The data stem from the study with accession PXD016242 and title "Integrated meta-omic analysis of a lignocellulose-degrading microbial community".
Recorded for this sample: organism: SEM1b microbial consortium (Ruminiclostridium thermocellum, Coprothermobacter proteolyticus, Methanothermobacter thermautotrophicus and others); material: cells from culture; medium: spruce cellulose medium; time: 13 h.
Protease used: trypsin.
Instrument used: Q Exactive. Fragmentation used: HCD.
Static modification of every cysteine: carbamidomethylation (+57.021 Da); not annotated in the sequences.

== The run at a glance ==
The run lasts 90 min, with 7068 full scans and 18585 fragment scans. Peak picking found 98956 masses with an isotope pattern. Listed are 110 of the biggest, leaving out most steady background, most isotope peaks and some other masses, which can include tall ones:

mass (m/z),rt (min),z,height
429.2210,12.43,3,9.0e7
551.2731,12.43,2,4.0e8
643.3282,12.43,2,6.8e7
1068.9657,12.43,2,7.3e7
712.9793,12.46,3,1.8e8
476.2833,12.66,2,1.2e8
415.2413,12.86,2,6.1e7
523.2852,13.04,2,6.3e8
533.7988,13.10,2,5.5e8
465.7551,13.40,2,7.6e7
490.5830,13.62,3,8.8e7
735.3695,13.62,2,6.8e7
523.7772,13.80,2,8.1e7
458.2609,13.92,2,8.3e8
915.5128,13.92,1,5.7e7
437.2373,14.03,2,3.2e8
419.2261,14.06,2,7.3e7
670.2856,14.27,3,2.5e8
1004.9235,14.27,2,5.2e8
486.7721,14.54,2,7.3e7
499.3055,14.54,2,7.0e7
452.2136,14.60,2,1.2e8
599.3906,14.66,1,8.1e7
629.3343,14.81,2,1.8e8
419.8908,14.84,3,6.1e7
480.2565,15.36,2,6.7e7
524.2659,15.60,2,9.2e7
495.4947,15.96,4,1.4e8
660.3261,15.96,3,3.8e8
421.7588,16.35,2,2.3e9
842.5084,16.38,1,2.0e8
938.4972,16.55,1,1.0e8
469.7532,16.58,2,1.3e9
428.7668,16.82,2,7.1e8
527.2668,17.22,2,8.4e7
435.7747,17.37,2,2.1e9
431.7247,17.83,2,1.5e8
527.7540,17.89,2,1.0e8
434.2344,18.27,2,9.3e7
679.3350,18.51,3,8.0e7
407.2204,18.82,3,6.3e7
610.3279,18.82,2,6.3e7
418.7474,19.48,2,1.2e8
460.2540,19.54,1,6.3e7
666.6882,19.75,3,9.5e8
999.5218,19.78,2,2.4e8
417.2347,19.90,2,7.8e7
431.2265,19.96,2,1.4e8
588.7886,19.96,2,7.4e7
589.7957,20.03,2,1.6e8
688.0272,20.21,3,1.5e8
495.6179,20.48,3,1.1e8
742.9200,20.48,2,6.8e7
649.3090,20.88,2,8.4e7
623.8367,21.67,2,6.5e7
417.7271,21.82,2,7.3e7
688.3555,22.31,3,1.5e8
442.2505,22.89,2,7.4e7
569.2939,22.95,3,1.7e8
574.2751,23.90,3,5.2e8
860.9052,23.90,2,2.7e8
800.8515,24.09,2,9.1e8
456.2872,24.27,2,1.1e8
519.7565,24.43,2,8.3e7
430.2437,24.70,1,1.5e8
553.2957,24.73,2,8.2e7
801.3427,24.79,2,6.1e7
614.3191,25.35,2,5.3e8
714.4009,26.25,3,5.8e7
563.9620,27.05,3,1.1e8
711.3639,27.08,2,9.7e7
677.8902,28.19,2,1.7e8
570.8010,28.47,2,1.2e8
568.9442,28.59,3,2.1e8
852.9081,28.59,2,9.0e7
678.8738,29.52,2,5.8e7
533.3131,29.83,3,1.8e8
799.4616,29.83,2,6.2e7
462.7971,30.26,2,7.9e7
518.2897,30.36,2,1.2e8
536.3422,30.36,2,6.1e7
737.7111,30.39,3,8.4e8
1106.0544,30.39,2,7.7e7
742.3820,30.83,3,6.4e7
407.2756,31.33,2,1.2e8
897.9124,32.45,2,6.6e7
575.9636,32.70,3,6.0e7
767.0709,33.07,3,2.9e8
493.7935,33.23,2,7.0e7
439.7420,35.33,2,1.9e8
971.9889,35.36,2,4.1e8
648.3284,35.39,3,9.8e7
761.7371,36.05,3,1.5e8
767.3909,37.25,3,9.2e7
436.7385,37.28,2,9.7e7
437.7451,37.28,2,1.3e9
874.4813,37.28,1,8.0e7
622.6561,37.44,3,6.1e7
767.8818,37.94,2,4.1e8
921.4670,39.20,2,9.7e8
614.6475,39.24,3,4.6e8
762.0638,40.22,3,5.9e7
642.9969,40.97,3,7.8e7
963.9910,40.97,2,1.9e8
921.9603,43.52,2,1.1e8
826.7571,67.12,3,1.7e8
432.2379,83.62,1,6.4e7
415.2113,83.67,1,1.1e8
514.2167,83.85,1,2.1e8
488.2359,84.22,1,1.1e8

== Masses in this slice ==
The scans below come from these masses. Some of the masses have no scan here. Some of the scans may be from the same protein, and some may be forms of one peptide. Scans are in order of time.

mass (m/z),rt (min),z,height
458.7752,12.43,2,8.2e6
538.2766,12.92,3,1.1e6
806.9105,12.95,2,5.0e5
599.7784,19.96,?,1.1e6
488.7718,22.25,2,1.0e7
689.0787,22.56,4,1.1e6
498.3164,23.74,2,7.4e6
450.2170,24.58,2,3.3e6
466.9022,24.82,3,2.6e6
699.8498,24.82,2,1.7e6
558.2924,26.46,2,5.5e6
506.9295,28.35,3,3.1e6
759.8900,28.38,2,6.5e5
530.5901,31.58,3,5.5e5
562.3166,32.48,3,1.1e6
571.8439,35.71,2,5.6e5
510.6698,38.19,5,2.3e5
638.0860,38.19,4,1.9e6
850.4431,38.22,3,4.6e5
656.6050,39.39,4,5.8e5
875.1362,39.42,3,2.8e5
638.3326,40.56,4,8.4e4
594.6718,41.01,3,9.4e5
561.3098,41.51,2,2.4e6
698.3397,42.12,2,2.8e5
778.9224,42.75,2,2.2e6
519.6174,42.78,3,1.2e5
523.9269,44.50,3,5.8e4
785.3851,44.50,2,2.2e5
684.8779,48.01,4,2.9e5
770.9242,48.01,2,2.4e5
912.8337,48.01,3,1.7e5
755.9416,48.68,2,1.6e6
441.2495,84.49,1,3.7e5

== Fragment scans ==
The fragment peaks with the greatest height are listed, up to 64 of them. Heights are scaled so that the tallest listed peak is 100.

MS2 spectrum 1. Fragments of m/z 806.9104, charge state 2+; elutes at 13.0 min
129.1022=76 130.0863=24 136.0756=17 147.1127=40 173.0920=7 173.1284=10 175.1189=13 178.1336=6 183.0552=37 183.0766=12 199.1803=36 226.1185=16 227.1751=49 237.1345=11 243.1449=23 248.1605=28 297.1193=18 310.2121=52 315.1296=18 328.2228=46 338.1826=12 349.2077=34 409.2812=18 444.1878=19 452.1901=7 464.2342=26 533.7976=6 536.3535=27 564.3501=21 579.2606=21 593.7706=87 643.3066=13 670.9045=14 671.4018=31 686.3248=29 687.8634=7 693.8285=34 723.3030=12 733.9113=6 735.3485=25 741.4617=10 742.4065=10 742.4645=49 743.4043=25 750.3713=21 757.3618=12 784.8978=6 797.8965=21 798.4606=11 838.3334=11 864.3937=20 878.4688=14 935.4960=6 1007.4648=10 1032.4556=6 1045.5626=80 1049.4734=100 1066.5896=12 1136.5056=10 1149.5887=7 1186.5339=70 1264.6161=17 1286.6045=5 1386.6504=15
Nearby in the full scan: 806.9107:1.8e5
Proposed sequence: LLTVHGQEGVDDTTK (0.99)
Annotation: 147.11 y(1)+; 248.16 y(2)+; 349.21 y(3)+; 464.23 y(4)+; 579.26 y(5)+; 735.35 y(7)+; 864.39 y(8)+; 1049.47 y(10)+; 1186.53 y(11)+; 593.77 y(11)++; 643.31 y(12)++; 1386.65 y(13)+; 693.83 y(13)++; 750.37 y(14)++; 227.18 b(2)+; 328.22 b(3)+; 564.35 b(5)+; 878.47 b(8)+; 935.50 b(9)+; 1149.59 b(11)+; 1264.62 b(12)+; 129.10 y(1)-H2O+; 130.09 y(1)-NH3+; 1032.46 y(10)-NH3+; 310.21 b(3)-H2O+; 409.28 b(4)-H2O+; 199.18 a(2)+; 536.35 a(5)+; 237.13 VH internal; 297.12 GQE-H2O internal; 315.13 GQE internal; 338.18 TVH internal; 452.19 HGQE internal

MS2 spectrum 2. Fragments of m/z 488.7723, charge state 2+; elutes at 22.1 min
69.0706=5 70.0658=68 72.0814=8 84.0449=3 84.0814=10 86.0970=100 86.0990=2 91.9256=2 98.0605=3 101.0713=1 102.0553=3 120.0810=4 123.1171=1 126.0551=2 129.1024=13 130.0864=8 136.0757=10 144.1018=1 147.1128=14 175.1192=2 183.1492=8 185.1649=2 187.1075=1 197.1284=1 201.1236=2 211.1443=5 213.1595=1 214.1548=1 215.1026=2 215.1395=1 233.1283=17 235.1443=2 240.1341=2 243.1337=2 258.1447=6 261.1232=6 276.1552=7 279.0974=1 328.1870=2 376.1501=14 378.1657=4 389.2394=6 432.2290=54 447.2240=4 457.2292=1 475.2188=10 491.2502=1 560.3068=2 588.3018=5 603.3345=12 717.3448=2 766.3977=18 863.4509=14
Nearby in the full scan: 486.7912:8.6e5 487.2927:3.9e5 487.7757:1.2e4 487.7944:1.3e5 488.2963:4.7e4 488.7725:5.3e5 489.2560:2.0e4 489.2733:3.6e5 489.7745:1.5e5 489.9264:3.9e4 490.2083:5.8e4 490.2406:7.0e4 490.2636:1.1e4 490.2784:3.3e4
Proposed sequence: IPYDVLEK (0.98)
Annotation: 147.11 y(1)+; 276.16 y(2)+; 389.24 y(3)+; 603.33 y(5)+; 766.40 y(6)+; 863.45 y(7)+; 432.23 y(7)++; 211.14 b(2)+; 588.30 b(5)+; 129.10 y(1)-H2O+; 130.09 y(1)-NH3+; 258.14 y(2)-H2O+; 183.15 a(2)+; 560.31 a(5)+; 185.16 VL-CO internal; 187.11 DV-CO internal; 213.16 VL internal; 215.10 DV internal; 215.14 LE-CO internal; 233.13 PY-CO internal; 243.13 LE internal; 261.12 PY internal; 279.10 YD internal; 328.19 DVL internal; 376.15 PYD internal; 378.17 YDV internal; 457.23 DVLE internal; 475.22 PYDV internal; 491.25 YDVL internal; 717.34 PYDVLE internal; 70.07 immonium P; 72.08 immonium V; 84.04 immonium E-H2O; 84.08 immonium K-NH3; 86.10 immonium L/I; 102.06 immonium E; 136.08 immonium Y

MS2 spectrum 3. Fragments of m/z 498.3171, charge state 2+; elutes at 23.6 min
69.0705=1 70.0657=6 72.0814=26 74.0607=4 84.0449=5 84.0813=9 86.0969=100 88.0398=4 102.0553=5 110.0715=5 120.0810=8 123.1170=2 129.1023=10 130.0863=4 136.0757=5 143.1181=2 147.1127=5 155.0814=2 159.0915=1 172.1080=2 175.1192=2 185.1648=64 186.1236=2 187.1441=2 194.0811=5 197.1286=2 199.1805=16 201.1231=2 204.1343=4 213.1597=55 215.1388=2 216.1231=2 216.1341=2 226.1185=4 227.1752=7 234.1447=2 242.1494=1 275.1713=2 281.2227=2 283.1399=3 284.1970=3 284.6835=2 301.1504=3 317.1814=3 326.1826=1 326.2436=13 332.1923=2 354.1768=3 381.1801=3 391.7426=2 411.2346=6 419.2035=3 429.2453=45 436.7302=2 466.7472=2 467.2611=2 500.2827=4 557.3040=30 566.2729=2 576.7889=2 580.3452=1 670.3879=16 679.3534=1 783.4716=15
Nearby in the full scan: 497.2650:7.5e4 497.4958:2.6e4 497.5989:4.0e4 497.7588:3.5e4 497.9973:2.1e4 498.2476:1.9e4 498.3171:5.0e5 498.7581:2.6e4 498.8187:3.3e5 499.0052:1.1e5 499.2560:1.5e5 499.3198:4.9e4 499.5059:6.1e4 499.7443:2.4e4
Proposed sequence: LVLLGAPGAGK (0.99)
Annotation: 147.11 y(1)+; 204.13 y(2)+; 275.17 y(3)+; 332.19 y(4)+; 429.25 y(5)+; 500.28 y(6)+; 557.30 y(7)+; 670.39 y(8)+; 783.47 y(9)+; 213.16 b(2)+; 326.24 b(3)+; 129.10 y(1)-H2O+; 130.09 y(1)-NH3+; 186.12 y(2)-H2O+; 185.16 a(2)+; 155.08 PG internal; 199.18 LL-CO internal; 226.12 GAP internal; 227.18 LL internal; 242.15 LGA internal; 283.14 GAPG internal; 284.20 LLG internal; 70.07 immonium P; 72.08 immonium V; 84.08 immonium K-NH3; 86.10 immonium L/I

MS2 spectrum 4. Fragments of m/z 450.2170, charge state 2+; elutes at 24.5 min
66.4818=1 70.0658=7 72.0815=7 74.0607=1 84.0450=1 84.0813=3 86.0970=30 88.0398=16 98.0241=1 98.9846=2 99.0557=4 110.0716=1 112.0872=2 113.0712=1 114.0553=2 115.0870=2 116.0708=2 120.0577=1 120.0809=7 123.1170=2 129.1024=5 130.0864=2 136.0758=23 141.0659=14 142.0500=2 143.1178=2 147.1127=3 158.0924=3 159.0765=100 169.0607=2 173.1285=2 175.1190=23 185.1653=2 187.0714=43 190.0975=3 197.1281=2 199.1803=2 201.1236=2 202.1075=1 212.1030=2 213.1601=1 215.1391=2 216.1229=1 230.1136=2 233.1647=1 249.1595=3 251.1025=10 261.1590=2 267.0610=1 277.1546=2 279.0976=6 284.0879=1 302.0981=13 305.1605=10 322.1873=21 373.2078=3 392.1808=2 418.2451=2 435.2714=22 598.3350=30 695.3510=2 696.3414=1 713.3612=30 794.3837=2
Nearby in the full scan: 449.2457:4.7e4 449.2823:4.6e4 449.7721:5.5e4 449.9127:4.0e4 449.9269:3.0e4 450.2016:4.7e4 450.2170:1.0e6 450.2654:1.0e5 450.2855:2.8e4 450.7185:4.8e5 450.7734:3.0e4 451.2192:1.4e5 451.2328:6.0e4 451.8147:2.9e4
Proposed sequence: DADYIFR (0.99)
Annotation: 175.12 y(1)+; 322.19 y(2)+; 435.27 y(3)+; 598.34 y(4)+; 713.36 y(5)+; 187.07 b(2)+; 302.10 b(3)+; 158.09 y(1)-NH3+; 305.16 y(2)-NH3+; 418.25 y(3)-NH3+; 695.35 y(5)-H2O+; 696.34 y(5)-NH3+; 169.06 b(2)-H2O+; 284.09 b(3)-H2O+; 88.04 a(1)+; 159.08 a(2)+; 233.16 IF-CO internal; 249.16 YI-CO internal; 251.10 DY-CO internal; 261.16 IF internal; 277.15 YI internal; 279.10 DY internal; 392.18 DYI internal; 86.10 immonium L/I; 112.09 immonium R-NH3; 120.08 immonium F; 136.08 immonium Y

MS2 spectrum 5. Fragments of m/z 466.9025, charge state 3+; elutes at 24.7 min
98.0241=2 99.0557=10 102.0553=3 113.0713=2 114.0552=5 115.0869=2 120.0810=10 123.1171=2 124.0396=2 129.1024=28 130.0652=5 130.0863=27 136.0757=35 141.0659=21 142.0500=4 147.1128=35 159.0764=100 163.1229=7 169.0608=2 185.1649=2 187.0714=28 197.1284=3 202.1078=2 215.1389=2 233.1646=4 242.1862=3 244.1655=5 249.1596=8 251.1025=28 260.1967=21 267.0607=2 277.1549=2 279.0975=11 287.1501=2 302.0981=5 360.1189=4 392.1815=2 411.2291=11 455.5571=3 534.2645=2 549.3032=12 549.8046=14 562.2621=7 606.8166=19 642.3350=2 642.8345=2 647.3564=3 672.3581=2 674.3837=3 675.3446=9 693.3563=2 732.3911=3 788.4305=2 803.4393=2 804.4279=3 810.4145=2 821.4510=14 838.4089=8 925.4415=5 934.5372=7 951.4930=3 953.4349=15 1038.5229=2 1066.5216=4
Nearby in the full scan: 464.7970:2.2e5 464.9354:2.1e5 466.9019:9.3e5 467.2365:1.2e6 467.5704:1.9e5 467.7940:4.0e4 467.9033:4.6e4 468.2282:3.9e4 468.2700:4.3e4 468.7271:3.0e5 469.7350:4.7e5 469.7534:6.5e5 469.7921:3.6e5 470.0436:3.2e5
Compared with scan 4, the neutral mass is about 499.27 Da heavier. Recurring here: scan 4's b(2)+ and b(3)+. Shifted by that mass: scan 4's y(1)+ to 674.38 (y(5)+ here), y(2)+ to 821.45 (y(6)+ here), y(3)+ to 934.54 (y(7)+ here).
Proposed sequence: DADYIFREEIK (0.99)
Annotation: 147.11 y(1)+; 260.20 y(2)+; 674.38 y(5)+; 821.45 y(6)+; 411.23 y(6)++; 934.54 y(7)+; 549.30 y(8)++; 606.82 y(9)++; 642.34 y(10)++; 187.07 b(2)+; 302.10 b(3)+; 129.10 y(1)-H2O+; 130.09 y(1)-NH3+; 242.19 y(2)-H2O+; 803.44 y(6)-H2O+; 804.43 y(6)-NH3+; 169.06 b(2)-H2O+; 159.08 a(2)+; 249.16 YI-CO internal; 251.10 DY-CO internal; 277.15 YI internal; 279.10 DY internal; 392.18 DYI internal; 562.26 FREE internal; 102.06 immonium E; 120.08 immonium F; 136.08 immonium Y; 549.80 y(8)++ isotope; 642.83 y(10)++ isotope

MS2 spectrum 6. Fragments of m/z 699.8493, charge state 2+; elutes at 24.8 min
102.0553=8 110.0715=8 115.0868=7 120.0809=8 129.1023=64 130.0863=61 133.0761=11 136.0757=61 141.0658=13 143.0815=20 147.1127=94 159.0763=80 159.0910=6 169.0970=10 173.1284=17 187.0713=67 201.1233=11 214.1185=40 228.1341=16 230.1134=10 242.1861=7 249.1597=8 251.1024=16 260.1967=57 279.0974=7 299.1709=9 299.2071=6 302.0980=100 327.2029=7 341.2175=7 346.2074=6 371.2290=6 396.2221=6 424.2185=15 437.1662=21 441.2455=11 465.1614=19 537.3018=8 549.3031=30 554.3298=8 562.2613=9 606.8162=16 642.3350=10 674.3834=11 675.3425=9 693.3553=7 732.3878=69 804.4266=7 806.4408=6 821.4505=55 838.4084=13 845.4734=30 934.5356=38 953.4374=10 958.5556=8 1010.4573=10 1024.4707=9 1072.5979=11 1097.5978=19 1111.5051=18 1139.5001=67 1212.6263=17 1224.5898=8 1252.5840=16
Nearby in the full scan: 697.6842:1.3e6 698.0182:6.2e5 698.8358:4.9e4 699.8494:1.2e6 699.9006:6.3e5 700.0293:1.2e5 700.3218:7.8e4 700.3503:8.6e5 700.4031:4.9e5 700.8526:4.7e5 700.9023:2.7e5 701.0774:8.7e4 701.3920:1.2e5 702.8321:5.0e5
Same neutral mass as scan 5, at another charge and at about the same time. Shared peaks include that scan's y(1)+, y(2)+, y(5)+, y(6)+, y(7)+, y(8)++, y(9)++ and y(10)++.
Proposed sequence: DADYIFREEIK (0.99)
Annotation: 147.11 y(1)+; 260.20 y(2)+; 674.38 y(5)+; 821.45 y(6)+; 934.54 y(7)+; 1097.60 y(8)+; 549.30 y(8)++; 1212.63 y(9)+; 606.82 y(9)++; 642.34 y(10)++; 187.07 b(2)+; 302.10 b(3)+; 465.16 b(4)+; 1010.46 b(8)+; 1139.50 b(9)+; 1252.58 b(10)+; 129.10 y(1)-H2O+; 130.09 y(1)-NH3+; 242.19 y(2)-H2O+; 371.23 y(3)-H2O+; 804.43 y(6)-NH3+; 159.08 a(2)+; 437.17 a(4)+; 1111.51 a(9)+; 1224.59 a(10)+; 251.10 DY-CO internal; 279.10 DY internal; 562.26 FREE internal; 102.06 immonium E; 120.08 immonium F; 136.08 immonium Y
Likely interfering peptide: AAALNIIPTSTGAAK, 2+, precursor 699.90. Ions: 143.08 b(2)+; 214.12 b(3)+; 327.20 b(4)+; 346.21 y(4)+; 441.25 b(5)+; 554.33 b(6)+; 732.39 y(8)+; 845.47 y(9)+; 958.56 y(10)+; 1072.60 y(11)+

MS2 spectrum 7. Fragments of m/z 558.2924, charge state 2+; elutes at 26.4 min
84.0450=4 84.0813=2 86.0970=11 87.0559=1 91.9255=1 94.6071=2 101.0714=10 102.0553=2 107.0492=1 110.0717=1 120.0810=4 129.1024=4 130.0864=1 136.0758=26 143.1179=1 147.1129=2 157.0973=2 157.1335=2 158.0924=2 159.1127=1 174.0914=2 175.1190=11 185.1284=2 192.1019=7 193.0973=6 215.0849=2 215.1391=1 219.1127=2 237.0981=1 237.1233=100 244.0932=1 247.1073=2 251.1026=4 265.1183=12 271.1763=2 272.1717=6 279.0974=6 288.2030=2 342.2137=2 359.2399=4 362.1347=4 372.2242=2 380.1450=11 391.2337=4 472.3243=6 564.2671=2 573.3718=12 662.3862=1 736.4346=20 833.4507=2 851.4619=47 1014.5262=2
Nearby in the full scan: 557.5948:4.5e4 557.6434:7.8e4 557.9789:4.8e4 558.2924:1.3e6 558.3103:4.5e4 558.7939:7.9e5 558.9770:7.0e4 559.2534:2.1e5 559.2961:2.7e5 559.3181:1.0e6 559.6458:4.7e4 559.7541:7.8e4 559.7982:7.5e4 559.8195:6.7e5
Proposed sequence: TYDYTLALR (0.99)
Annotation: 175.12 y(1)+; 288.20 y(2)+; 359.24 y(3)+; 472.32 y(4)+; 573.37 y(5)+; 736.43 y(6)+; 851.46 y(7)+; 1014.53 y(8)+; 265.12 b(2)+; 380.15 b(3)+; 158.09 y(1)-NH3+; 271.18 y(2)-NH3+; 342.21 y(3)-NH3+; 833.45 y(7)-H2O+; 247.11 b(2)-H2O+; 362.13 b(3)-H2O+; 237.12 a(2)+; 157.13 LA-CO internal; 185.13 LA internal; 215.14 TL internal; 251.10 YD-CO internal; 279.10 YD internal; 86.10 immonium L/I; 136.08 immonium Y

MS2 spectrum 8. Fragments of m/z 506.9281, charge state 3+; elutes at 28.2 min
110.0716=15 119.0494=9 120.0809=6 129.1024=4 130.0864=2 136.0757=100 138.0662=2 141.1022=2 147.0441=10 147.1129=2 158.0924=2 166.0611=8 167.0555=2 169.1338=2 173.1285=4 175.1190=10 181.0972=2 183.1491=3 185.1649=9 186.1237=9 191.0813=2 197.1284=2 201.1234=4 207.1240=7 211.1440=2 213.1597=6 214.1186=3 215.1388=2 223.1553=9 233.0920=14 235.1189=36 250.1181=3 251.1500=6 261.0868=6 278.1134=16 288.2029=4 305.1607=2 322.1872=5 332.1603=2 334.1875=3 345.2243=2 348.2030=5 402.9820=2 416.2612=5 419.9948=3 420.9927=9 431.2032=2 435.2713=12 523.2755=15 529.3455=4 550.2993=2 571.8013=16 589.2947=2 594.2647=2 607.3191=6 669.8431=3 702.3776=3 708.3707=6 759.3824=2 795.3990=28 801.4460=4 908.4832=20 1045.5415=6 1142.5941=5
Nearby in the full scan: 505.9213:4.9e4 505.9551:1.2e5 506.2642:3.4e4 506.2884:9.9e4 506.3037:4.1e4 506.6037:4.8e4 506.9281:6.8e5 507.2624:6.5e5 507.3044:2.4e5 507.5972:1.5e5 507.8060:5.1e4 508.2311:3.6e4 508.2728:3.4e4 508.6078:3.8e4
Proposed sequence: YNVPHISTGDIFR (0.99)
Annotation: 175.12 y(1)+; 322.19 y(2)+; 435.27 y(3)+; 550.30 y(4)+; 607.32 y(5)+; 708.37 y(6)+; 795.40 y(7)+; 908.48 y(8)+; 1045.54 y(9)+; 523.28 y(9)++; 1142.59 y(10)+; 571.80 y(10)++; 278.11 b(2)+; 158.09 y(1)-NH3+; 305.16 y(2)-NH3+; 669.84 y(12)-NH3++; 261.09 b(2)-NH3+; 594.26 b(5)-NH3+; 250.12 a(2)+; 169.13 VP-CO internal; 173.13 IS-CO internal; 186.12 NV-CO internal; 197.13 VP internal; 201.12 IS internal; 207.12 PH-CO internal; 214.12 NV internal; 223.16 HI-CO internal; 235.12 PH internal; 251.15 HI internal; 334.19 VPH internal; 348.20 PHI internal; 110.07 immonium H; 120.08 immonium F; 136.08 immonium Y

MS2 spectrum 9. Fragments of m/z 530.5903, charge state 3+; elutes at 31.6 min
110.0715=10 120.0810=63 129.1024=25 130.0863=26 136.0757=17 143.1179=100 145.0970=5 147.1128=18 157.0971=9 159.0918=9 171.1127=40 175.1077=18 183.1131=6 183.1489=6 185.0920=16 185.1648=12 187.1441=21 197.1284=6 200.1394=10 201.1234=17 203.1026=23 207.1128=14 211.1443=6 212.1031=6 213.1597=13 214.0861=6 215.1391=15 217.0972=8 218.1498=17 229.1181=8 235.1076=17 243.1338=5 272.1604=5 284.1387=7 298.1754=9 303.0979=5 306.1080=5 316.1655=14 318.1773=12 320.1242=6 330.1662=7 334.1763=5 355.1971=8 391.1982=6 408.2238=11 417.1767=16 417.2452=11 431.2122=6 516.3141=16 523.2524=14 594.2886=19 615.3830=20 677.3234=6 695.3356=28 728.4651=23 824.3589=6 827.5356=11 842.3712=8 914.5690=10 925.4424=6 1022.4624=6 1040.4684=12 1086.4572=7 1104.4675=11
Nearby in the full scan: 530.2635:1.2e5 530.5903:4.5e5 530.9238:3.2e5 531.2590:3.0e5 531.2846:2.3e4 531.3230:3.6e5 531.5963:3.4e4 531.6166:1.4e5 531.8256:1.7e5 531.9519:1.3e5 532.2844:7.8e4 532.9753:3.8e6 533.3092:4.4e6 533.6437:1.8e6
Proposed sequence: AVTTIDFM(+15.99)TADW(+3.99)AK (0.90)
Annotation: 147.11 y(1)+; 218.15 y(2)+; 408.22 y(3)+; 523.25 y(4)+; 594.29 y(5)+; 695.34 y(6)+; 842.37 y(7)+; 1104.47 y(9)+; 171.11 b(2)+; 272.16 b(3)+; 129.10 y(1)-H2O+; 130.09 y(1)-NH3+; 200.14 y(2)-H2O+; 201.12 y(2)-NH3+; 391.20 y(3)-NH3+; 677.32 y(6)-H2O+; 824.36 y(7)-H2O+; 925.44 y(8)-CH4SO+; 1040.47 y(9)-CH4SO+; 1086.46 y(9)-H2O+; 355.20 b(4)-H2O+; 143.12 a(2)+; 175.11 TT-CO internal; 185.09 TT-H2O internal; 187.14 TI-CO internal; 197.13 TI-H2O internal; 203.10 TT internal; 215.14 TI internal; 229.12 ID internal; 306.11 DW(+3.99) internal; 330.17 TID internal; 431.21 TTID internal; 120.08 immonium F; 159.09 immonium W

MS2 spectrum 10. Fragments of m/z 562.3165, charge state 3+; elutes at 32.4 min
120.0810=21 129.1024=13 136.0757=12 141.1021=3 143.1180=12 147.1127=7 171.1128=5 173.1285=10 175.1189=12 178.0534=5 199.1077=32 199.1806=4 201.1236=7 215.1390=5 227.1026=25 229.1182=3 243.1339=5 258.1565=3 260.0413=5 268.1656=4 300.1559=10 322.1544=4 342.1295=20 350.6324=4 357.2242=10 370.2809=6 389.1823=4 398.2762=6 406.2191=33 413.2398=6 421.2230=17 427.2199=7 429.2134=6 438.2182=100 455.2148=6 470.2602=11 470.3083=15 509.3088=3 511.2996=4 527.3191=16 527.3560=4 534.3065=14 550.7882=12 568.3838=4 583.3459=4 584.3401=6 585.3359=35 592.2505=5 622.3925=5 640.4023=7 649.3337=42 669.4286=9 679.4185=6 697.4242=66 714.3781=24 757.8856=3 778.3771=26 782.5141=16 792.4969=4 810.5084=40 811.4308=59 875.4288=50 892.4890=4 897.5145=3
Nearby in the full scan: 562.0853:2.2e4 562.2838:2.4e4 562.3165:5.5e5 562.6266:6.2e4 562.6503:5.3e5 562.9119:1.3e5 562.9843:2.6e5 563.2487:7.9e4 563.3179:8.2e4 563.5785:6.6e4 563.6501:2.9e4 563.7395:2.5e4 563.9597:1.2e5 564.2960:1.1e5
Proposed sequence: KVGIELGIPEDIVM(+15.99)R (0.99)
Annotation: 175.12 y(1)+; 322.15 y(2)+; 421.22 y(3)+; 534.31 y(4)+; 649.33 y(5)+; 778.38 y(6)+; 875.43 y(7)+; 438.22 y(7)++; 398.28 b(4)+; 527.32 b(5)+; 640.40 b(6)+; 697.42 b(7)+; 810.51 b(8)+; 258.16 y(2)-CH4SO+; 357.22 y(3)-CH4SO+; 470.31 y(4)-CH4SO+; 585.34 y(5)-CH4SO+; 714.38 y(6)-CH4SO+; 811.43 y(7)-CH4SO+; 406.22 y(7)-CH4SO++; 429.21 y(7)-H2O++; 268.17 b(3)-NH3+; 509.31 b(5)-H2O+; 622.39 b(6)-H2O+; 679.42 b(7)-H2O+; 792.50 b(8)-H2O+; 370.28 a(4)+; 669.43 a(7)+; 782.51 a(8)+; 143.12 GI-CO internal; 171.11 GI internal; 199.11 PE-CO internal; 201.12 DI-CO internal; 215.14 IE-CO internal; 227.10 PE internal; 229.12 DI internal; 243.13 IE internal; 300.16 GIE internal; 342.13 PED internal; 413.24 GIEL internal; 455.21 IPED internal

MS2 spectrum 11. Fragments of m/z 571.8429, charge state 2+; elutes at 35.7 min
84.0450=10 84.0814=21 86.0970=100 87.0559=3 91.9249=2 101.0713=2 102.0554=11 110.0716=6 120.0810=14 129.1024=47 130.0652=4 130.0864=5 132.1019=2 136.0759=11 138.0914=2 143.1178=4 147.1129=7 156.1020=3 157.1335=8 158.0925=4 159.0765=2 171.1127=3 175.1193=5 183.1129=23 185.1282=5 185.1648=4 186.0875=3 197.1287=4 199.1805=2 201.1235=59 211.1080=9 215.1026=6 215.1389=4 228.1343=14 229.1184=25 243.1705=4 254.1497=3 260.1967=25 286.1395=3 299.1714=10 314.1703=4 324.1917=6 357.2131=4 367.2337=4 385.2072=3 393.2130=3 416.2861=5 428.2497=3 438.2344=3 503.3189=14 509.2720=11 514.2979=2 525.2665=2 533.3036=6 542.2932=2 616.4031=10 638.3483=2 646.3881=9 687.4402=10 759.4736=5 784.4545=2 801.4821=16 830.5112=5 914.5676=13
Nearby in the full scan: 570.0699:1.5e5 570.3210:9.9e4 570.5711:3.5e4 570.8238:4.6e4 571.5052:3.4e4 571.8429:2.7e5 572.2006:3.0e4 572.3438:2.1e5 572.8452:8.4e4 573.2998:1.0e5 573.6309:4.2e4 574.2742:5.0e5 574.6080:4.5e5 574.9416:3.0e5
Proposed sequence: EVLNALSGVKL (0.99)
Annotation: 132.10 y(1)+; 260.20 y(2)+; 416.29 y(4)+; 503.32 y(5)+; 616.40 y(6)+; 687.44 y(7)+; 801.48 y(8)+; 914.57 y(9)+; 229.12 b(2)+; 243.17 y(2)-NH3+; 784.45 y(8)-NH3+; 211.11 b(2)-H2O+; 324.19 b(3)-H2O+; 438.23 b(4)-H2O+; 509.27 b(5)-H2O+; 102.06 a(1)+; 201.12 a(2)+; 157.13 AL-CO internal; 158.09 NA-CO internal; 185.13 AL internal; 186.09 NA internal; 228.13 LN internal; 299.17 LNA internal; 357.21 LSGV internal; 84.05 immonium E-H2O; 84.08 immonium K-NH3; 86.10 immonium L/I; 87.06 immonium N

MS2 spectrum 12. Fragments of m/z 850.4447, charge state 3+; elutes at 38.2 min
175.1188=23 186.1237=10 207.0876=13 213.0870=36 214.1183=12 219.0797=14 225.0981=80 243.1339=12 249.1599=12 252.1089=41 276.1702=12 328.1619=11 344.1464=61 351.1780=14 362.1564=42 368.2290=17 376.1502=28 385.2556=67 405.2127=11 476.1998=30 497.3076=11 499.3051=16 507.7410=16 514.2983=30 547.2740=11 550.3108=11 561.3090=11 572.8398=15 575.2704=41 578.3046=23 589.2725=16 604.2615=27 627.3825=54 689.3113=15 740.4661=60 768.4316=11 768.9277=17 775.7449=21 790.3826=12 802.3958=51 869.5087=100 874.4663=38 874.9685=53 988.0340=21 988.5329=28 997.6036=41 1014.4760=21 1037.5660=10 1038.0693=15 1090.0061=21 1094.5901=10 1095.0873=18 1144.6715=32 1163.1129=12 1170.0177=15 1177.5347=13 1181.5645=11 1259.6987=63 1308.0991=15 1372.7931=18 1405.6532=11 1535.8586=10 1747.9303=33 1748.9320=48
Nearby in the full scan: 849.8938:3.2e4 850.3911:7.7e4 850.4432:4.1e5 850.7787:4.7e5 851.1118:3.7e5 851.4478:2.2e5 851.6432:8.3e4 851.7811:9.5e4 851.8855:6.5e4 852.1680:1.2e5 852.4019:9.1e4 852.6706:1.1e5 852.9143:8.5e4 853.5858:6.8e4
Proposed sequence: SHHNVGGLPDYIDFKEIIEPLR (0.99)
Annotation: 175.12 y(1)+; 385.26 y(3)+; 514.30 y(4)+; 627.38 y(5)+; 740.47 y(6)+; 869.51 y(7)+; 997.60 y(8)+; 499.31 y(8)++; 1144.67 y(9)+; 572.84 y(9)++; 1259.70 y(10)+; 1372.79 y(11)+; 1535.86 y(12)+; 768.43 y(12)++; 1747.93 y(14)+; 874.47 y(14)++; 988.03 y(17)++; 1037.57 y(18)++; 1094.59 y(19)++; 1163.11 y(20)++; 775.74 y(20)+++; 225.10 b(2)+; 362.16 b(3)+; 476.20 b(4)+; 575.27 b(5)+; 689.31 b(7)+; 802.40 b(8)+; 1014.48 b(10)+; 507.74 b(10)++; 1177.53 b(11)+; 589.27 b(11)++; 1405.65 b(13)+; 368.23 y(3)-NH3+; 207.09 b(2)-H2O+; 344.15 b(3)-H2O+; 547.27 a(5)+; 186.12 NV-CO internal; 213.09 PD internal; 214.12 NV internal; 243.13 EI internal; 252.11 HN internal; 276.17 FK internal; 328.16 NVGG internal; 351.18 HNV internal; 376.15 PDY internal; 405.21 FKE internal; 604.26 PDYID internal; 768.93 y(12)++ isotope; 874.97 y(14)++ isotope; 988.53 y(17)++ isotope; 1038.07 y(18)++ isotope; 1095.09 y(19)++ isotope; 1748.93 y(14)+ isotope

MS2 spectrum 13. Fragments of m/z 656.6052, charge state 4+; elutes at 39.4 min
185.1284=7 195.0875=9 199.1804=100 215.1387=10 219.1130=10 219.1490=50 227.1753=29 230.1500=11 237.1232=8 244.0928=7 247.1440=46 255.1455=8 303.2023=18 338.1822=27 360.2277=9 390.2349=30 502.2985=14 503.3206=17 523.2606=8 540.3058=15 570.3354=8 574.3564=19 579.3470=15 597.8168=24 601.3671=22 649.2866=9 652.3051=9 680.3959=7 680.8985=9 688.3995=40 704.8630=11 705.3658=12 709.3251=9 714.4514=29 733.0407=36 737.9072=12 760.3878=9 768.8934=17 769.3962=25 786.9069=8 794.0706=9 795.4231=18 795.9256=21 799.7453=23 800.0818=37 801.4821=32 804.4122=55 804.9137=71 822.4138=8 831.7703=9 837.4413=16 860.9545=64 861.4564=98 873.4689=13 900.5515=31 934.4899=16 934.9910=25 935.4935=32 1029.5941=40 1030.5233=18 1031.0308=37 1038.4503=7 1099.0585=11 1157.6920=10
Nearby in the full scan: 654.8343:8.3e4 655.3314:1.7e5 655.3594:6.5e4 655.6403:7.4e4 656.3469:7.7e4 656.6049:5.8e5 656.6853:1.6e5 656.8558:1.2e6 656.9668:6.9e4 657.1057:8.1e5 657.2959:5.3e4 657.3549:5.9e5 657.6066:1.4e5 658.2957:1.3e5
Relative to scan 1, this peptide measures about 1010.59 Da heavier. The peaks in common include scan 1's b(2)+ and b(9)+. Shifted by that mass, divided by the ion's charge: that scan's y(1)+ to 1157.69 (y(11)+ here), y(11)++ to 1099.06 (y(21)++ here).
Proposed sequence: LLTVHGQEGVDDTTKEVLNALSGVK (0.99)
Annotation: 303.20 y(3)+; 390.23 y(4)+; 503.32 y(5)+; 574.36 y(6)+; 688.40 y(7)+; 801.48 y(8)+; 900.55 y(9)+; 1029.59 y(10)+; 1157.69 y(11)+; 579.35 y(11)++; 680.40 y(13)++; 737.91 y(14)++; 795.42 y(15)++; 873.47 y(17)++; 1030.52 y(20)++; 1099.06 y(21)++; 733.04 y(21)+++; 799.75 y(23)+++; 837.44 y(24)+++; 227.18 b(2)+; 935.49 b(9)+; 786.91 y(15)-NH3++; 199.18 a(2)+; 185.13 AL internal; 195.09 HG internal; 215.14 LT internal; 230.15 TK internal; 338.18 TVH internal; 680.90 y(13)++ isotope; 795.93 y(15)++ isotope; 800.08 y(23)+++ isotope; 1031.03 y(20)++ isotope

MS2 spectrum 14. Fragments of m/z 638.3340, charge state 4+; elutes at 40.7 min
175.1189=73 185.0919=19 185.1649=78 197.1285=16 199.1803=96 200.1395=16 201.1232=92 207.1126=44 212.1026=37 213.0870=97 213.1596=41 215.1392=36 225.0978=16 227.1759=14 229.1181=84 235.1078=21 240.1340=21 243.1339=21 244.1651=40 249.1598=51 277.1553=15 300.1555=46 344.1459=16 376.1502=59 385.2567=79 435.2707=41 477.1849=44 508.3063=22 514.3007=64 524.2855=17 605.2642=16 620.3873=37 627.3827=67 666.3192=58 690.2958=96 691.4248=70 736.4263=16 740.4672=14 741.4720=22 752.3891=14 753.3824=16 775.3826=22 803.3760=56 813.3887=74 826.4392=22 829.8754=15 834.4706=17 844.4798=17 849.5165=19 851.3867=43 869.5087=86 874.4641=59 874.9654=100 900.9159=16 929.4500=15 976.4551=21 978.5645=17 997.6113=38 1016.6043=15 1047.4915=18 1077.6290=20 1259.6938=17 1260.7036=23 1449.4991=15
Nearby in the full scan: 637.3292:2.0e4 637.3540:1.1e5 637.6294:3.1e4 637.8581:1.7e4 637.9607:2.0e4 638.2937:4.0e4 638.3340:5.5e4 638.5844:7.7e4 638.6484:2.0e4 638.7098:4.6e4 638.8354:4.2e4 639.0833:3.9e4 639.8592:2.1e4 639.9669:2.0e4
Relative to scan 12, this peptide measures about 0.99 Da heavier. Recurring here: that scan's y(3)+, y(4)+, y(5)+, y(6)+, y(7)+, y(8)+, y(10)+ and y(14)++. Shifted by that mass: scan 12's b(4)+ to 477.18, b(7)+ to 690.30, b(8)+ to 803.38.
Proposed sequence: SHHN(+0.98)VGGLPDYIDFKEIIEPLR (0.98)
Annotation: 175.12 y(1)+; 385.26 y(3)+; 514.30 y(4)+; 627.38 y(5)+; 740.47 y(6)+; 869.51 y(7)+; 997.61 y(8)+; 1259.69 y(10)+; 874.46 y(14)++; 225.10 b(2)+; 477.18 b(4)+; 690.30 b(7)+; 803.38 b(8)+; 344.15 b(3)-H2O+; 775.38 a(8)+; 376.15 PDY internal; 874.97 y(14)++ isotope; 1260.70 y(10)+ isotope

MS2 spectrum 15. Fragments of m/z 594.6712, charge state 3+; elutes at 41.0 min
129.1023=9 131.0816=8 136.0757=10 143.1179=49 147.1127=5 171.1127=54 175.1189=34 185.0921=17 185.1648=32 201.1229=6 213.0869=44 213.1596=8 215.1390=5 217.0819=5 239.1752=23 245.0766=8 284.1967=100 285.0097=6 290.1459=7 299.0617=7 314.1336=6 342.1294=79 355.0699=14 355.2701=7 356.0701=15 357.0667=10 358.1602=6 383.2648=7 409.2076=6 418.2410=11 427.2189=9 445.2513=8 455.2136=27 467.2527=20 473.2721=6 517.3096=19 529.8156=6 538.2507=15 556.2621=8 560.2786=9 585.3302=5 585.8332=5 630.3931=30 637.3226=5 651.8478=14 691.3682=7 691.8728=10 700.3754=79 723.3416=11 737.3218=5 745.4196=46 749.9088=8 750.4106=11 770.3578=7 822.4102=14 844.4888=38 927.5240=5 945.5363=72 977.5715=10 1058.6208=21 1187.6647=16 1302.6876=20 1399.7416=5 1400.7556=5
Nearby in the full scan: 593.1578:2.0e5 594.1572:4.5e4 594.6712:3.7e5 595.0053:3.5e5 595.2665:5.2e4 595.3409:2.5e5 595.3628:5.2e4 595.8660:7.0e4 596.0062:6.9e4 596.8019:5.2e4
Proposed sequence: GLLVPDELTVDIVKDR (0.99)
Annotation: 175.12 y(1)+; 290.15 y(2)+; 418.24 y(3)+; 517.31 y(4)+; 630.39 y(5)+; 745.42 y(6)+; 844.49 y(7)+; 945.54 y(8)+; 473.27 y(8)++; 1058.62 y(9)+; 529.82 y(9)++; 1187.66 y(10)+; 1302.69 y(11)+; 651.85 y(11)++; 1399.74 y(12)+; 700.38 y(12)++; 749.91 y(13)++; 171.11 b(2)+; 284.20 b(3)+; 383.26 b(4)+; 927.52 y(8)-H2O+; 585.33 y(10)-H2O++; 691.37 y(12)-H2O++; 143.12 a(2)+; 355.27 a(4)+; 185.09 PD-CO internal; 185.16 LV-CO internal; 201.12 TV internal; 213.09 PD internal; 213.16 LV internal; 215.14 LT internal; 217.08 DE-CO internal; 245.08 DE internal; 342.13 PDE internal; 358.16 DEL internal; 455.21 PDEL internal; 556.26 PDELT internal; 585.83 y(10)-H2O++ isotope; 691.87 y(12)-H2O++ isotope; 750.41 y(13)++ isotope; 1400.76 y(12)+ isotope

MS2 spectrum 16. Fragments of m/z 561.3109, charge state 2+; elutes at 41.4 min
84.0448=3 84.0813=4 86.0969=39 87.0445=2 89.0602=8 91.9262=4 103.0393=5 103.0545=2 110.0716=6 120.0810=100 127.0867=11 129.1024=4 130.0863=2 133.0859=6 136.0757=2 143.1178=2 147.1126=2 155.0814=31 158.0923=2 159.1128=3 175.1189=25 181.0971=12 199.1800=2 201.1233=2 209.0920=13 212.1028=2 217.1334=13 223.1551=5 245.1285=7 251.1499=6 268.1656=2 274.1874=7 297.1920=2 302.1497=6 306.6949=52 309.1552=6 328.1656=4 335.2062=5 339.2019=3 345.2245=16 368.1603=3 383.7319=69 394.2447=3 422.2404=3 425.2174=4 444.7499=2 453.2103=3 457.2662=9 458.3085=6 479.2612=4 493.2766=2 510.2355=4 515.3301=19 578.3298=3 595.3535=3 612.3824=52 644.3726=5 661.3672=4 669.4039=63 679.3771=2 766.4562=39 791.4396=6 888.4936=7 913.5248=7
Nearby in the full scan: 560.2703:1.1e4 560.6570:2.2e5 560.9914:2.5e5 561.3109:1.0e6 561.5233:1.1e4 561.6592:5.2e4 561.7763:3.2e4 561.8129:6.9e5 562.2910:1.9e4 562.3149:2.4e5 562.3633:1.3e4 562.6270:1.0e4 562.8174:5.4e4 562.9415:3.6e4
Proposed sequence: (-17.03)-QPFPGPGLAVR (0.99)
Annotation: 175.12 y(1)+; 274.19 y(2)+; 345.22 y(3)+; 458.31 y(4)+; 515.33 y(5)+; 612.38 y(6)+; 306.69 y(6)++; 669.40 y(7)+; 335.21 y(7)++; 766.46 y(8)+; 383.73 y(8)++; 913.52 y(9)+; 457.27 y(9)++; 209.09 b(2)+; 453.21 b(4)+; 510.24 b(5)+; 158.09 y(1)-NH3+; 595.35 y(6)-NH3+; 84.04 a(1)+; 181.10 a(2)+; 328.17 a(3)+; 425.22 a(4)+; 127.09 PG-CO internal; 155.08 PG internal; 212.10 GPG internal; 217.13 PF-CO internal; 245.13 PF internal; 268.17 PGL internal; 302.15 FPG internal; 309.16 PGPG internal; 339.20 PGLA internal; 422.24 PGPGL internal; 493.28 PGPGLA internal; 86.10 immonium L/I; 120.08 immonium F
Likely interfering peptide: HIVEVTIPFEGGLLR, 3+, precursor 560.66. Ions: 251.15 b(2)+; 479.26 b(4)+; 578.33 b(5)+; 644.37 y(6)+; 679.38 b(6)+; 791.44 y(7)+; 888.49 y(8)+

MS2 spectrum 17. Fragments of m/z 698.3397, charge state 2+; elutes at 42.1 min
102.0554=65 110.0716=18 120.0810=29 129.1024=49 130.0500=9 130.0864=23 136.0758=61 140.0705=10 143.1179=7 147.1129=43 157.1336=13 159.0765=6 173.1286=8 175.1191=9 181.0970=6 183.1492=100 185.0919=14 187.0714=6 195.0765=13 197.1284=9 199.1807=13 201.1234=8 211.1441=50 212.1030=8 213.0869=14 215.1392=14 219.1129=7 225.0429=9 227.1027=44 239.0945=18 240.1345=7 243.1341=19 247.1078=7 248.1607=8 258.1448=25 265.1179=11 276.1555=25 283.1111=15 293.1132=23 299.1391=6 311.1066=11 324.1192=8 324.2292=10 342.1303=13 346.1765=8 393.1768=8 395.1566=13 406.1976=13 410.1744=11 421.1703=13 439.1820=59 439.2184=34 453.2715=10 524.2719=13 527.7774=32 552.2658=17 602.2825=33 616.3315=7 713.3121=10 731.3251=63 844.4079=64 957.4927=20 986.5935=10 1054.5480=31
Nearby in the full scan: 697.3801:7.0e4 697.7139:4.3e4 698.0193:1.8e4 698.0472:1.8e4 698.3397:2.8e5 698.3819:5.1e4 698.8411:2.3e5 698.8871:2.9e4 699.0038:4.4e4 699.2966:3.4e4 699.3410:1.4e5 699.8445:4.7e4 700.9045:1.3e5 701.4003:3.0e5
Proposed sequence: (-17.03)-QTEPLIEYYEK (0.99)
Annotation: 147.11 y(1)+; 276.16 y(2)+; 439.22 y(3)+; 602.28 y(4)+; 731.33 y(5)+; 844.41 y(6)+; 957.49 y(7)+; 1054.55 y(8)+; 527.78 y(8)++; 213.09 b(2)+; 342.13 b(3)+; 439.18 b(4)+; 552.27 b(5)+; 129.10 y(1)-H2O+; 130.09 y(1)-NH3+; 258.14 y(2)-H2O+; 713.31 y(5)-H2O+; 195.08 b(2)-H2O+; 324.12 b(3)-H2O+; 421.17 b(4)-H2O+; 185.09 a(2)+; 524.27 a(5)+; 183.15 PL-CO internal; 211.14 PL internal; 215.14 IE-CO internal; 227.10 EP internal; 243.13 IE internal; 265.12 EY-CO internal; 293.11 EY internal; 324.23 PLI internal; 406.20 IEY internal; 453.27 EPLI internal; 616.33 PLIEY internal; 102.06 immonium E; 136.08 immonium Y

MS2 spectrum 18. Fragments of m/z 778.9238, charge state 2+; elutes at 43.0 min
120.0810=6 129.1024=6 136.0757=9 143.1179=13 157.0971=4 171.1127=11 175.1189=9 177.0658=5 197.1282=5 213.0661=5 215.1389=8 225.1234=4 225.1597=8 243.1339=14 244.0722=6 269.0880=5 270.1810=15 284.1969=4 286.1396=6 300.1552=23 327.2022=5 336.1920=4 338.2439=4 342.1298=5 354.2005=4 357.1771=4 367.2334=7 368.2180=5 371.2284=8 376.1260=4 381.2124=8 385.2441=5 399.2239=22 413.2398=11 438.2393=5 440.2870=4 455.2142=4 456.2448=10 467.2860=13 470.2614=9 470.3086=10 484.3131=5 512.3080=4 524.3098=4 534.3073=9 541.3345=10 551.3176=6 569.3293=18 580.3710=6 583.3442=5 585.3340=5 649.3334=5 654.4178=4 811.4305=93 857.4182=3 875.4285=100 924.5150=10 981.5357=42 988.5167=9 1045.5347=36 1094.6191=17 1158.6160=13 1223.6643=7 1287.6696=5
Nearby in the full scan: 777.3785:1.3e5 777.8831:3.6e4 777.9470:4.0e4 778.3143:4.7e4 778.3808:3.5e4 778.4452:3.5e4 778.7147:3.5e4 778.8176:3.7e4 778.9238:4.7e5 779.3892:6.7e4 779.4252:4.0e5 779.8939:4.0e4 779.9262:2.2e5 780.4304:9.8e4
Against scan 10, this peptide measures about 128.09 Da lighter. Shared peaks include scan 10's y(1)+, y(4)+, y(5)+ and y(7)+. Shifted by that mass: that scan's b(4)+ to 270.18 (b(3)+ here), b(5)+ to 399.22 (b(4)+ here), b(6)+ to 512.31 (b(5)+ here), b(7)+ to 569.33 (b(6)+ here).
Proposed sequence: VGIELGIPEDIVM(+15.99)R (0.99)
Annotation: 175.12 y(1)+; 534.31 y(4)+; 649.33 y(5)+; 875.43 y(7)+; 988.52 y(8)+; 1045.53 y(9)+; 1158.62 y(10)+; 1287.67 y(11)+; 157.10 b(2)+; 270.18 b(3)+; 399.22 b(4)+; 512.31 b(5)+; 569.33 b(6)+; 470.31 y(4)-CH4SO+; 585.33 y(5)-CH4SO+; 811.43 y(7)-CH4SO+; 857.42 y(7)-H2O+; 924.52 y(8)-CH4SO+; 981.54 y(9)-CH4SO+; 1094.62 y(10)-CH4SO+; 1223.66 y(11)-CH4SO+; 381.21 b(4)-H2O+; 551.32 b(6)-H2O+; 129.10 a(2)+; 371.23 a(4)+; 484.31 a(5)+; 541.33 a(6)+; 284.20 LGI internal; 300.16 GIE internal; 342.13 PED internal; 413.24 GIEL internal; 455.21 IPED internal

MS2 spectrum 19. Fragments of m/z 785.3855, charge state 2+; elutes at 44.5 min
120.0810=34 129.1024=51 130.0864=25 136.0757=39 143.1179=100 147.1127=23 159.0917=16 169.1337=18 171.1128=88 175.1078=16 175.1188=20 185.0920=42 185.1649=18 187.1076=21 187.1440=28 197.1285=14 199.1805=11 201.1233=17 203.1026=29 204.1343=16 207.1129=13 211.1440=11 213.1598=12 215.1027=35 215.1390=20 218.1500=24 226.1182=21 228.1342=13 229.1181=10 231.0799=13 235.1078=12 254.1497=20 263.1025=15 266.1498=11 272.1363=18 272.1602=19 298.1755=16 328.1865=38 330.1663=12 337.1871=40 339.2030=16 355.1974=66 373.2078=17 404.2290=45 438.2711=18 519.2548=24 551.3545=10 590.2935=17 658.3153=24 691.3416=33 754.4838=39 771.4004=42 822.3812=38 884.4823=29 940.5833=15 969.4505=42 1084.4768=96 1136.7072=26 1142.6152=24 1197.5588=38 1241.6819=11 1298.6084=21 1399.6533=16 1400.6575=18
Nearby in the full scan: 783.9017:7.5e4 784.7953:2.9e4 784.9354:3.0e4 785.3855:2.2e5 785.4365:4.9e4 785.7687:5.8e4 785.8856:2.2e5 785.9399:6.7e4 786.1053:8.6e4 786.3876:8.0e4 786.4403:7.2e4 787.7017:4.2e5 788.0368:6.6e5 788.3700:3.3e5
Relative to scan 9, the neutral mass is about 19.99 Da lighter. Shared peaks include that scan's b(2)+, b(3)+, y(1)+ and y(2)+. Shifted by that mass: that scan's y(7)+ to 822.38, y(9)+ to 1084.48.
Proposed sequence: AVTTIDFMTADWAK (0.99)
Annotation: 147.11 y(1)+; 218.15 y(2)+; 404.23 y(3)+; 519.25 y(4)+; 590.29 y(5)+; 691.34 y(6)+; 822.38 y(7)+; 969.45 y(8)+; 1084.48 y(9)+; 1197.56 y(10)+; 1298.61 y(11)+; 1399.65 y(12)+; 171.11 b(2)+; 272.16 b(3)+; 373.21 b(4)+; 129.10 y(1)-H2O+; 130.09 y(1)-NH3+; 201.12 y(2)-NH3+; 254.15 b(3)-H2O+; 355.20 b(4)-H2O+; 143.12 a(2)+; 175.11 TT-CO internal; 185.09 TT-H2O internal; 187.14 TI-CO internal; 197.13 TI-H2O internal; 203.10 TT internal; 215.14 TI internal; 229.12 ID internal; 235.11 DF-CO internal; 263.10 DF internal; 330.17 TID internal; 120.08 immonium F; 159.09 immonium W; 1400.66 y(12)+ isotope

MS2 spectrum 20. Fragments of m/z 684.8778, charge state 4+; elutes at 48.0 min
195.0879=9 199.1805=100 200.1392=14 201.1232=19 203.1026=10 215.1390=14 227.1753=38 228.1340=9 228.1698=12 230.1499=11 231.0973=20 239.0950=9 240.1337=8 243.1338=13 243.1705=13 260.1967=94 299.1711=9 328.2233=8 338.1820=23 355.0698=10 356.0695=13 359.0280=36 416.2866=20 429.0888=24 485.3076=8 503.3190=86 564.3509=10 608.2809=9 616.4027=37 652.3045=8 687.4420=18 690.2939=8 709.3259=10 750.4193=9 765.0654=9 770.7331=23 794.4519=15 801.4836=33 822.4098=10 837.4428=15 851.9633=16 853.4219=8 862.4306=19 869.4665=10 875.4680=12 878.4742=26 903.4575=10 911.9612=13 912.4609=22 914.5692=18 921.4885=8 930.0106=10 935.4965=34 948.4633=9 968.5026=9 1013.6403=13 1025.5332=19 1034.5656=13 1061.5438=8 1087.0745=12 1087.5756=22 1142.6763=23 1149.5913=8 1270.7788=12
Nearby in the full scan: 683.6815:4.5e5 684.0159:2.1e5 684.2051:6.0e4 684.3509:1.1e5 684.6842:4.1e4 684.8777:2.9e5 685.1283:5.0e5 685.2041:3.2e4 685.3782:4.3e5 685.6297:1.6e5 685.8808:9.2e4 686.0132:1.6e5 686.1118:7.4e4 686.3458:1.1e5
Against scan 13, the neutral mass is about 113.09 Da heavier. Recurring here: scan 13's b(2)+ and b(9)+. Shifted by that mass: scan 13's y(3)+ to 416.29 (y(4)+ here), y(4)+ to 503.32 (y(5)+ here), y(5)+ to 616.40 (y(6)+ here), y(6)+ to 687.44 (y(7)+ here), y(7)+ to 801.48 (y(8)+ here).
Proposed sequence: LLTVHGQEGVDDTTKEVLNALSGVKL (0.99)
Annotation: 260.20 y(2)+; 416.29 y(4)+; 503.32 y(5)+; 616.40 y(6)+; 687.44 y(7)+; 801.48 y(8)+; 914.57 y(9)+; 1013.64 y(10)+; 1142.68 y(11)+; 1270.78 y(12)+; 794.45 y(15)++; 851.96 y(16)++; 930.01 y(18)++; 1087.07 y(21)++; 770.73 y(22)+++; 837.44 y(24)+++; 227.18 b(2)+; 328.22 b(3)+; 564.35 b(5)+; 878.47 b(8)+; 935.50 b(9)+; 1034.57 b(10)+; 1149.59 b(11)+; 862.43 b(16)++; 911.96 b(17)++; 968.50 b(18)++; 1025.53 b(19)++; 243.17 y(2)-NH3+; 485.31 y(5)-H2O+; 921.49 y(18)-NH3++; 853.42 b(16)-H2O++; 903.46 b(17)-NH3++; 199.18 a(2)+; 195.09 HG internal; 200.14 LN-CO internal; 201.12 TV internal; 203.10 TT internal; 215.14 LT internal; 228.13 LN internal; 228.17 VK internal; 230.15 TK internal; 299.17 LNA internal; 338.18 TVH internal; 912.46 b(17)++ isotope; 1087.58 y(21)++ isotope

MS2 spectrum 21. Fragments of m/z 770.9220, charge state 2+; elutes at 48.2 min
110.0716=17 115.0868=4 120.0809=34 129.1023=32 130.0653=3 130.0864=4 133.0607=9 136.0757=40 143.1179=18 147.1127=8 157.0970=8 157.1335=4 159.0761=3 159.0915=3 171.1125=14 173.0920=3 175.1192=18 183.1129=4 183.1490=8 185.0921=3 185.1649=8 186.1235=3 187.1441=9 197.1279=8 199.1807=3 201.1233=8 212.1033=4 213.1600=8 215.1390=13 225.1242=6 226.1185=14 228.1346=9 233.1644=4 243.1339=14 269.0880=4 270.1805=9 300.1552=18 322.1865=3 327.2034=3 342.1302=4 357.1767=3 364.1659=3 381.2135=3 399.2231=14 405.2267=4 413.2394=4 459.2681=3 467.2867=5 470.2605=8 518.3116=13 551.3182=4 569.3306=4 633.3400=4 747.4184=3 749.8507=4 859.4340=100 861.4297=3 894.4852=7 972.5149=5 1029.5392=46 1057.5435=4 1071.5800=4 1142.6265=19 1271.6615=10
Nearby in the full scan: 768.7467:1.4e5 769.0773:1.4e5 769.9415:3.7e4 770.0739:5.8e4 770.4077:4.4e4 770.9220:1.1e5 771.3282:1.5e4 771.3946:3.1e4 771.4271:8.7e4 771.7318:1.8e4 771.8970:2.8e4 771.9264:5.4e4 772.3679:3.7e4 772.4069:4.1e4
Against scan 18, this peptide measures about 16.00 Da lighter. Recurring here: scan 18's b(2)+, b(3)+, b(4)+, b(6)+ and y(1)+. Shifted by that mass: that scan's y(4)+ to 518.31, y(5)+ to 633.34, y(7)+ to 859.43, y(8)+ to 972.51, y(9)+ to 1029.54.
Proposed sequence: VGIELGIPEDIVMR (0.99)
Annotation: 175.12 y(1)+; 405.23 y(3)+; 518.31 y(4)+; 633.34 y(5)+; 859.43 y(7)+; 972.51 y(8)+; 1029.54 y(9)+; 1142.63 y(10)+; 1271.66 y(11)+; 157.10 b(2)+; 270.18 b(3)+; 399.22 b(4)+; 569.33 b(6)+; 381.21 b(4)-H2O+; 551.32 b(6)-H2O+; 129.10 a(2)+; 143.12 GI-CO internal; 171.11 GI internal; 185.16 IV-CO internal; 213.16 IV internal; 215.14 IE-CO internal; 225.12 IE-H2O internal; 243.13 IE internal; 300.16 GIE internal; 342.13 PED internal; 413.24 GIEL internal

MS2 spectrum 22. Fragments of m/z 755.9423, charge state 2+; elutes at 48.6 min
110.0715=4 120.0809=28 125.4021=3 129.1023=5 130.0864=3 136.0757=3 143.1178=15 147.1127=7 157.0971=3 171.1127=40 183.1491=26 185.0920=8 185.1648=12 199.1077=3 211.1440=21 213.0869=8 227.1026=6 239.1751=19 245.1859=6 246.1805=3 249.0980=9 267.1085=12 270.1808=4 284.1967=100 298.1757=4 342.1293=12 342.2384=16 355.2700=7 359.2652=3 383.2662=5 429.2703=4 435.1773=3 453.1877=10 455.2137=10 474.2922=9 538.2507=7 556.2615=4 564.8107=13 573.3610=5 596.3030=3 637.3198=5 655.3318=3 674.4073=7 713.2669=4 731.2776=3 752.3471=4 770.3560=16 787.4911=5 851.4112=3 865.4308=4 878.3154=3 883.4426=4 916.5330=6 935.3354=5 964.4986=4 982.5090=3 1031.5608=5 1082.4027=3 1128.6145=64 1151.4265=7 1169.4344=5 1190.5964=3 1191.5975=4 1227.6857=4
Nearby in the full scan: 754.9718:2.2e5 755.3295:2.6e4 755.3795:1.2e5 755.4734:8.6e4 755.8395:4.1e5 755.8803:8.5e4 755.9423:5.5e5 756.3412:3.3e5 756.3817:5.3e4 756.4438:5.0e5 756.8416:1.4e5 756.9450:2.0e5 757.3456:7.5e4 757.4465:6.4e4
Against scan 15, this peptide measures about 271.12 Da lighter. Recurring here: that scan's b(2)+, b(3)+ and b(4)+. Shifted by that mass: that scan's y(4)+ to 246.18 (y(2)+ here), y(5)+ to 359.27 (y(3)+ here), y(6)+ to 474.29 (y(4)+ here), y(7)+ to 573.36 (y(5)+ here), y(8)+ to 674.41 (y(6)+ here).
Proposed sequence: GLLVPDELTVDIVK (0.99)
Annotation: 147.11 y(1)+; 246.18 y(2)+; 359.27 y(3)+; 474.29 y(4)+; 573.36 y(5)+; 674.41 y(6)+; 787.49 y(7)+; 916.53 y(8)+; 1031.56 y(9)+; 1128.61 y(10)+; 564.81 y(10)++; 1227.69 y(11)+; 171.11 b(2)+; 284.20 b(3)+; 383.27 b(4)+; 129.10 y(1)-H2O+; 130.09 y(1)-NH3+; 342.24 y(3)-NH3+; 143.12 a(2)+; 355.27 a(4)+; 185.09 PD-CO internal; 213.09 PD internal; 342.13 PDE internal; 455.21 PDEL internal; 556.26 PDELT internal; 655.33 PDELTV internal
Likely interfering peptide: EHWYDM(+15.99)GFSPLL, 2+, precursor 755.84. Ions: 245.19 y(2)+; 267.11 b(2)+; 429.27 y(4)+; 453.19 b(3)+; 731.28 b(5)+; 878.32 b(6)+; 935.34 b(7)+; 1082.40 b(8)+; 1169.43 b(9)+

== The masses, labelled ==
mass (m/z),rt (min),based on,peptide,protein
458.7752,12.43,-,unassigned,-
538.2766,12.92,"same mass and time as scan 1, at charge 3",LLTVHGQEGVDDTTK,adk
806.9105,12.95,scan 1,LLTVHGQEGVDDTTK,adk
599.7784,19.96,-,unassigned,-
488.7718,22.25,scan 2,IPYDVLEK,guaA
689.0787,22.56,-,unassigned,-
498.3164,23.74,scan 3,LVLLGAPGAGK,adk
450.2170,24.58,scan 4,DADYIFR,guaA
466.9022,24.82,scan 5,DADYIFREEIK,guaA
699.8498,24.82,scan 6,DADYIFREEIK,guaA
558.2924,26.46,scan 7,TYDYTLALR,guaA
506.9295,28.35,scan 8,YNVPHISTGDIFR,adk
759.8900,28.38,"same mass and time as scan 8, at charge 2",YNVPHISTGDIFR,adk
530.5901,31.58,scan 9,AVTTIDFM(+15.99)TADW(+3.99)AK,guaA
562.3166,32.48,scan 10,KVGIELGIPEDIVM(+15.99)R,guaA
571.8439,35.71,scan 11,EVLNALSGVKL,adk
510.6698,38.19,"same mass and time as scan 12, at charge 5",SHHNVGGLPDYIDFKEIIEPLR,guaA
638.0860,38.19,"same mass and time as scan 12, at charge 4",SHHNVGGLPDYIDFKEIIEPLR,guaA
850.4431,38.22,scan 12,SHHNVGGLPDYIDFKEIIEPLR,guaA
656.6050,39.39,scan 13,LLTVHGQEGVDDTTKEVLNALSGVK,adk
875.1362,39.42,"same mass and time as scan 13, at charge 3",LLTVHGQEGVDDTTKEVLNALSGVK,adk
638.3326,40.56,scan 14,SHHN(+0.98)VGGLPDYIDFKEIIEPLR,guaA
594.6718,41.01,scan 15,GLLVPDELTVDIVKDR,adk
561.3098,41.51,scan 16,(-17.03)-QPFPGPGLAVR,guaA (or a close relative)
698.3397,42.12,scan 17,(-17.03)-QTEPLIEYYEK,adk
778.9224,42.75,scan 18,VGIELGIPEDIVM(+15.99)R,guaA
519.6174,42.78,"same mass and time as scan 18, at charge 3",VGIELGIPEDIVM(+15.99)R,guaA
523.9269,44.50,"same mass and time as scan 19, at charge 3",AVTTIDFMTADWAK,guaA
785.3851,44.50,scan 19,AVTTIDFMTADWAK,guaA
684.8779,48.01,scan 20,LLTVHGQEGVDDTTKEVLNALSGVKL,adk
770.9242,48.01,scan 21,VGIELGIPEDIVMR,guaA
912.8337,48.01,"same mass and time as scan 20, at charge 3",LLTVHGQEGVDDTTKEVLNALSGVKL,adk
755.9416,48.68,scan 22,GLLVPDELTVDIVK,adk
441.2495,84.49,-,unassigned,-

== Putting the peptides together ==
- Scans 1, 3, 8, 11, 13, 15, 17, 20 and 22: 9 peptides of Adenylate kinase (adk, A3DJJ3, Acetivibrio thermocellus). These scans cover residues 3-13, 24-36, 56-71, 178-188 and 192-217 of its 217 residues.
- Scans 2, 4, 5, 6, 7, 9, 10, 12, 14, 16, 18, 19 and 21: 9 peptides of GMP synthase [glutamine-hydrolyzing] (guaA, A3DCD4, Acetivibrio thermocellus). These scans cover residues 342-363, 372-397, 412-422 and 451-481 of its 511 residues. 1 of the peptides could also come from a close relative.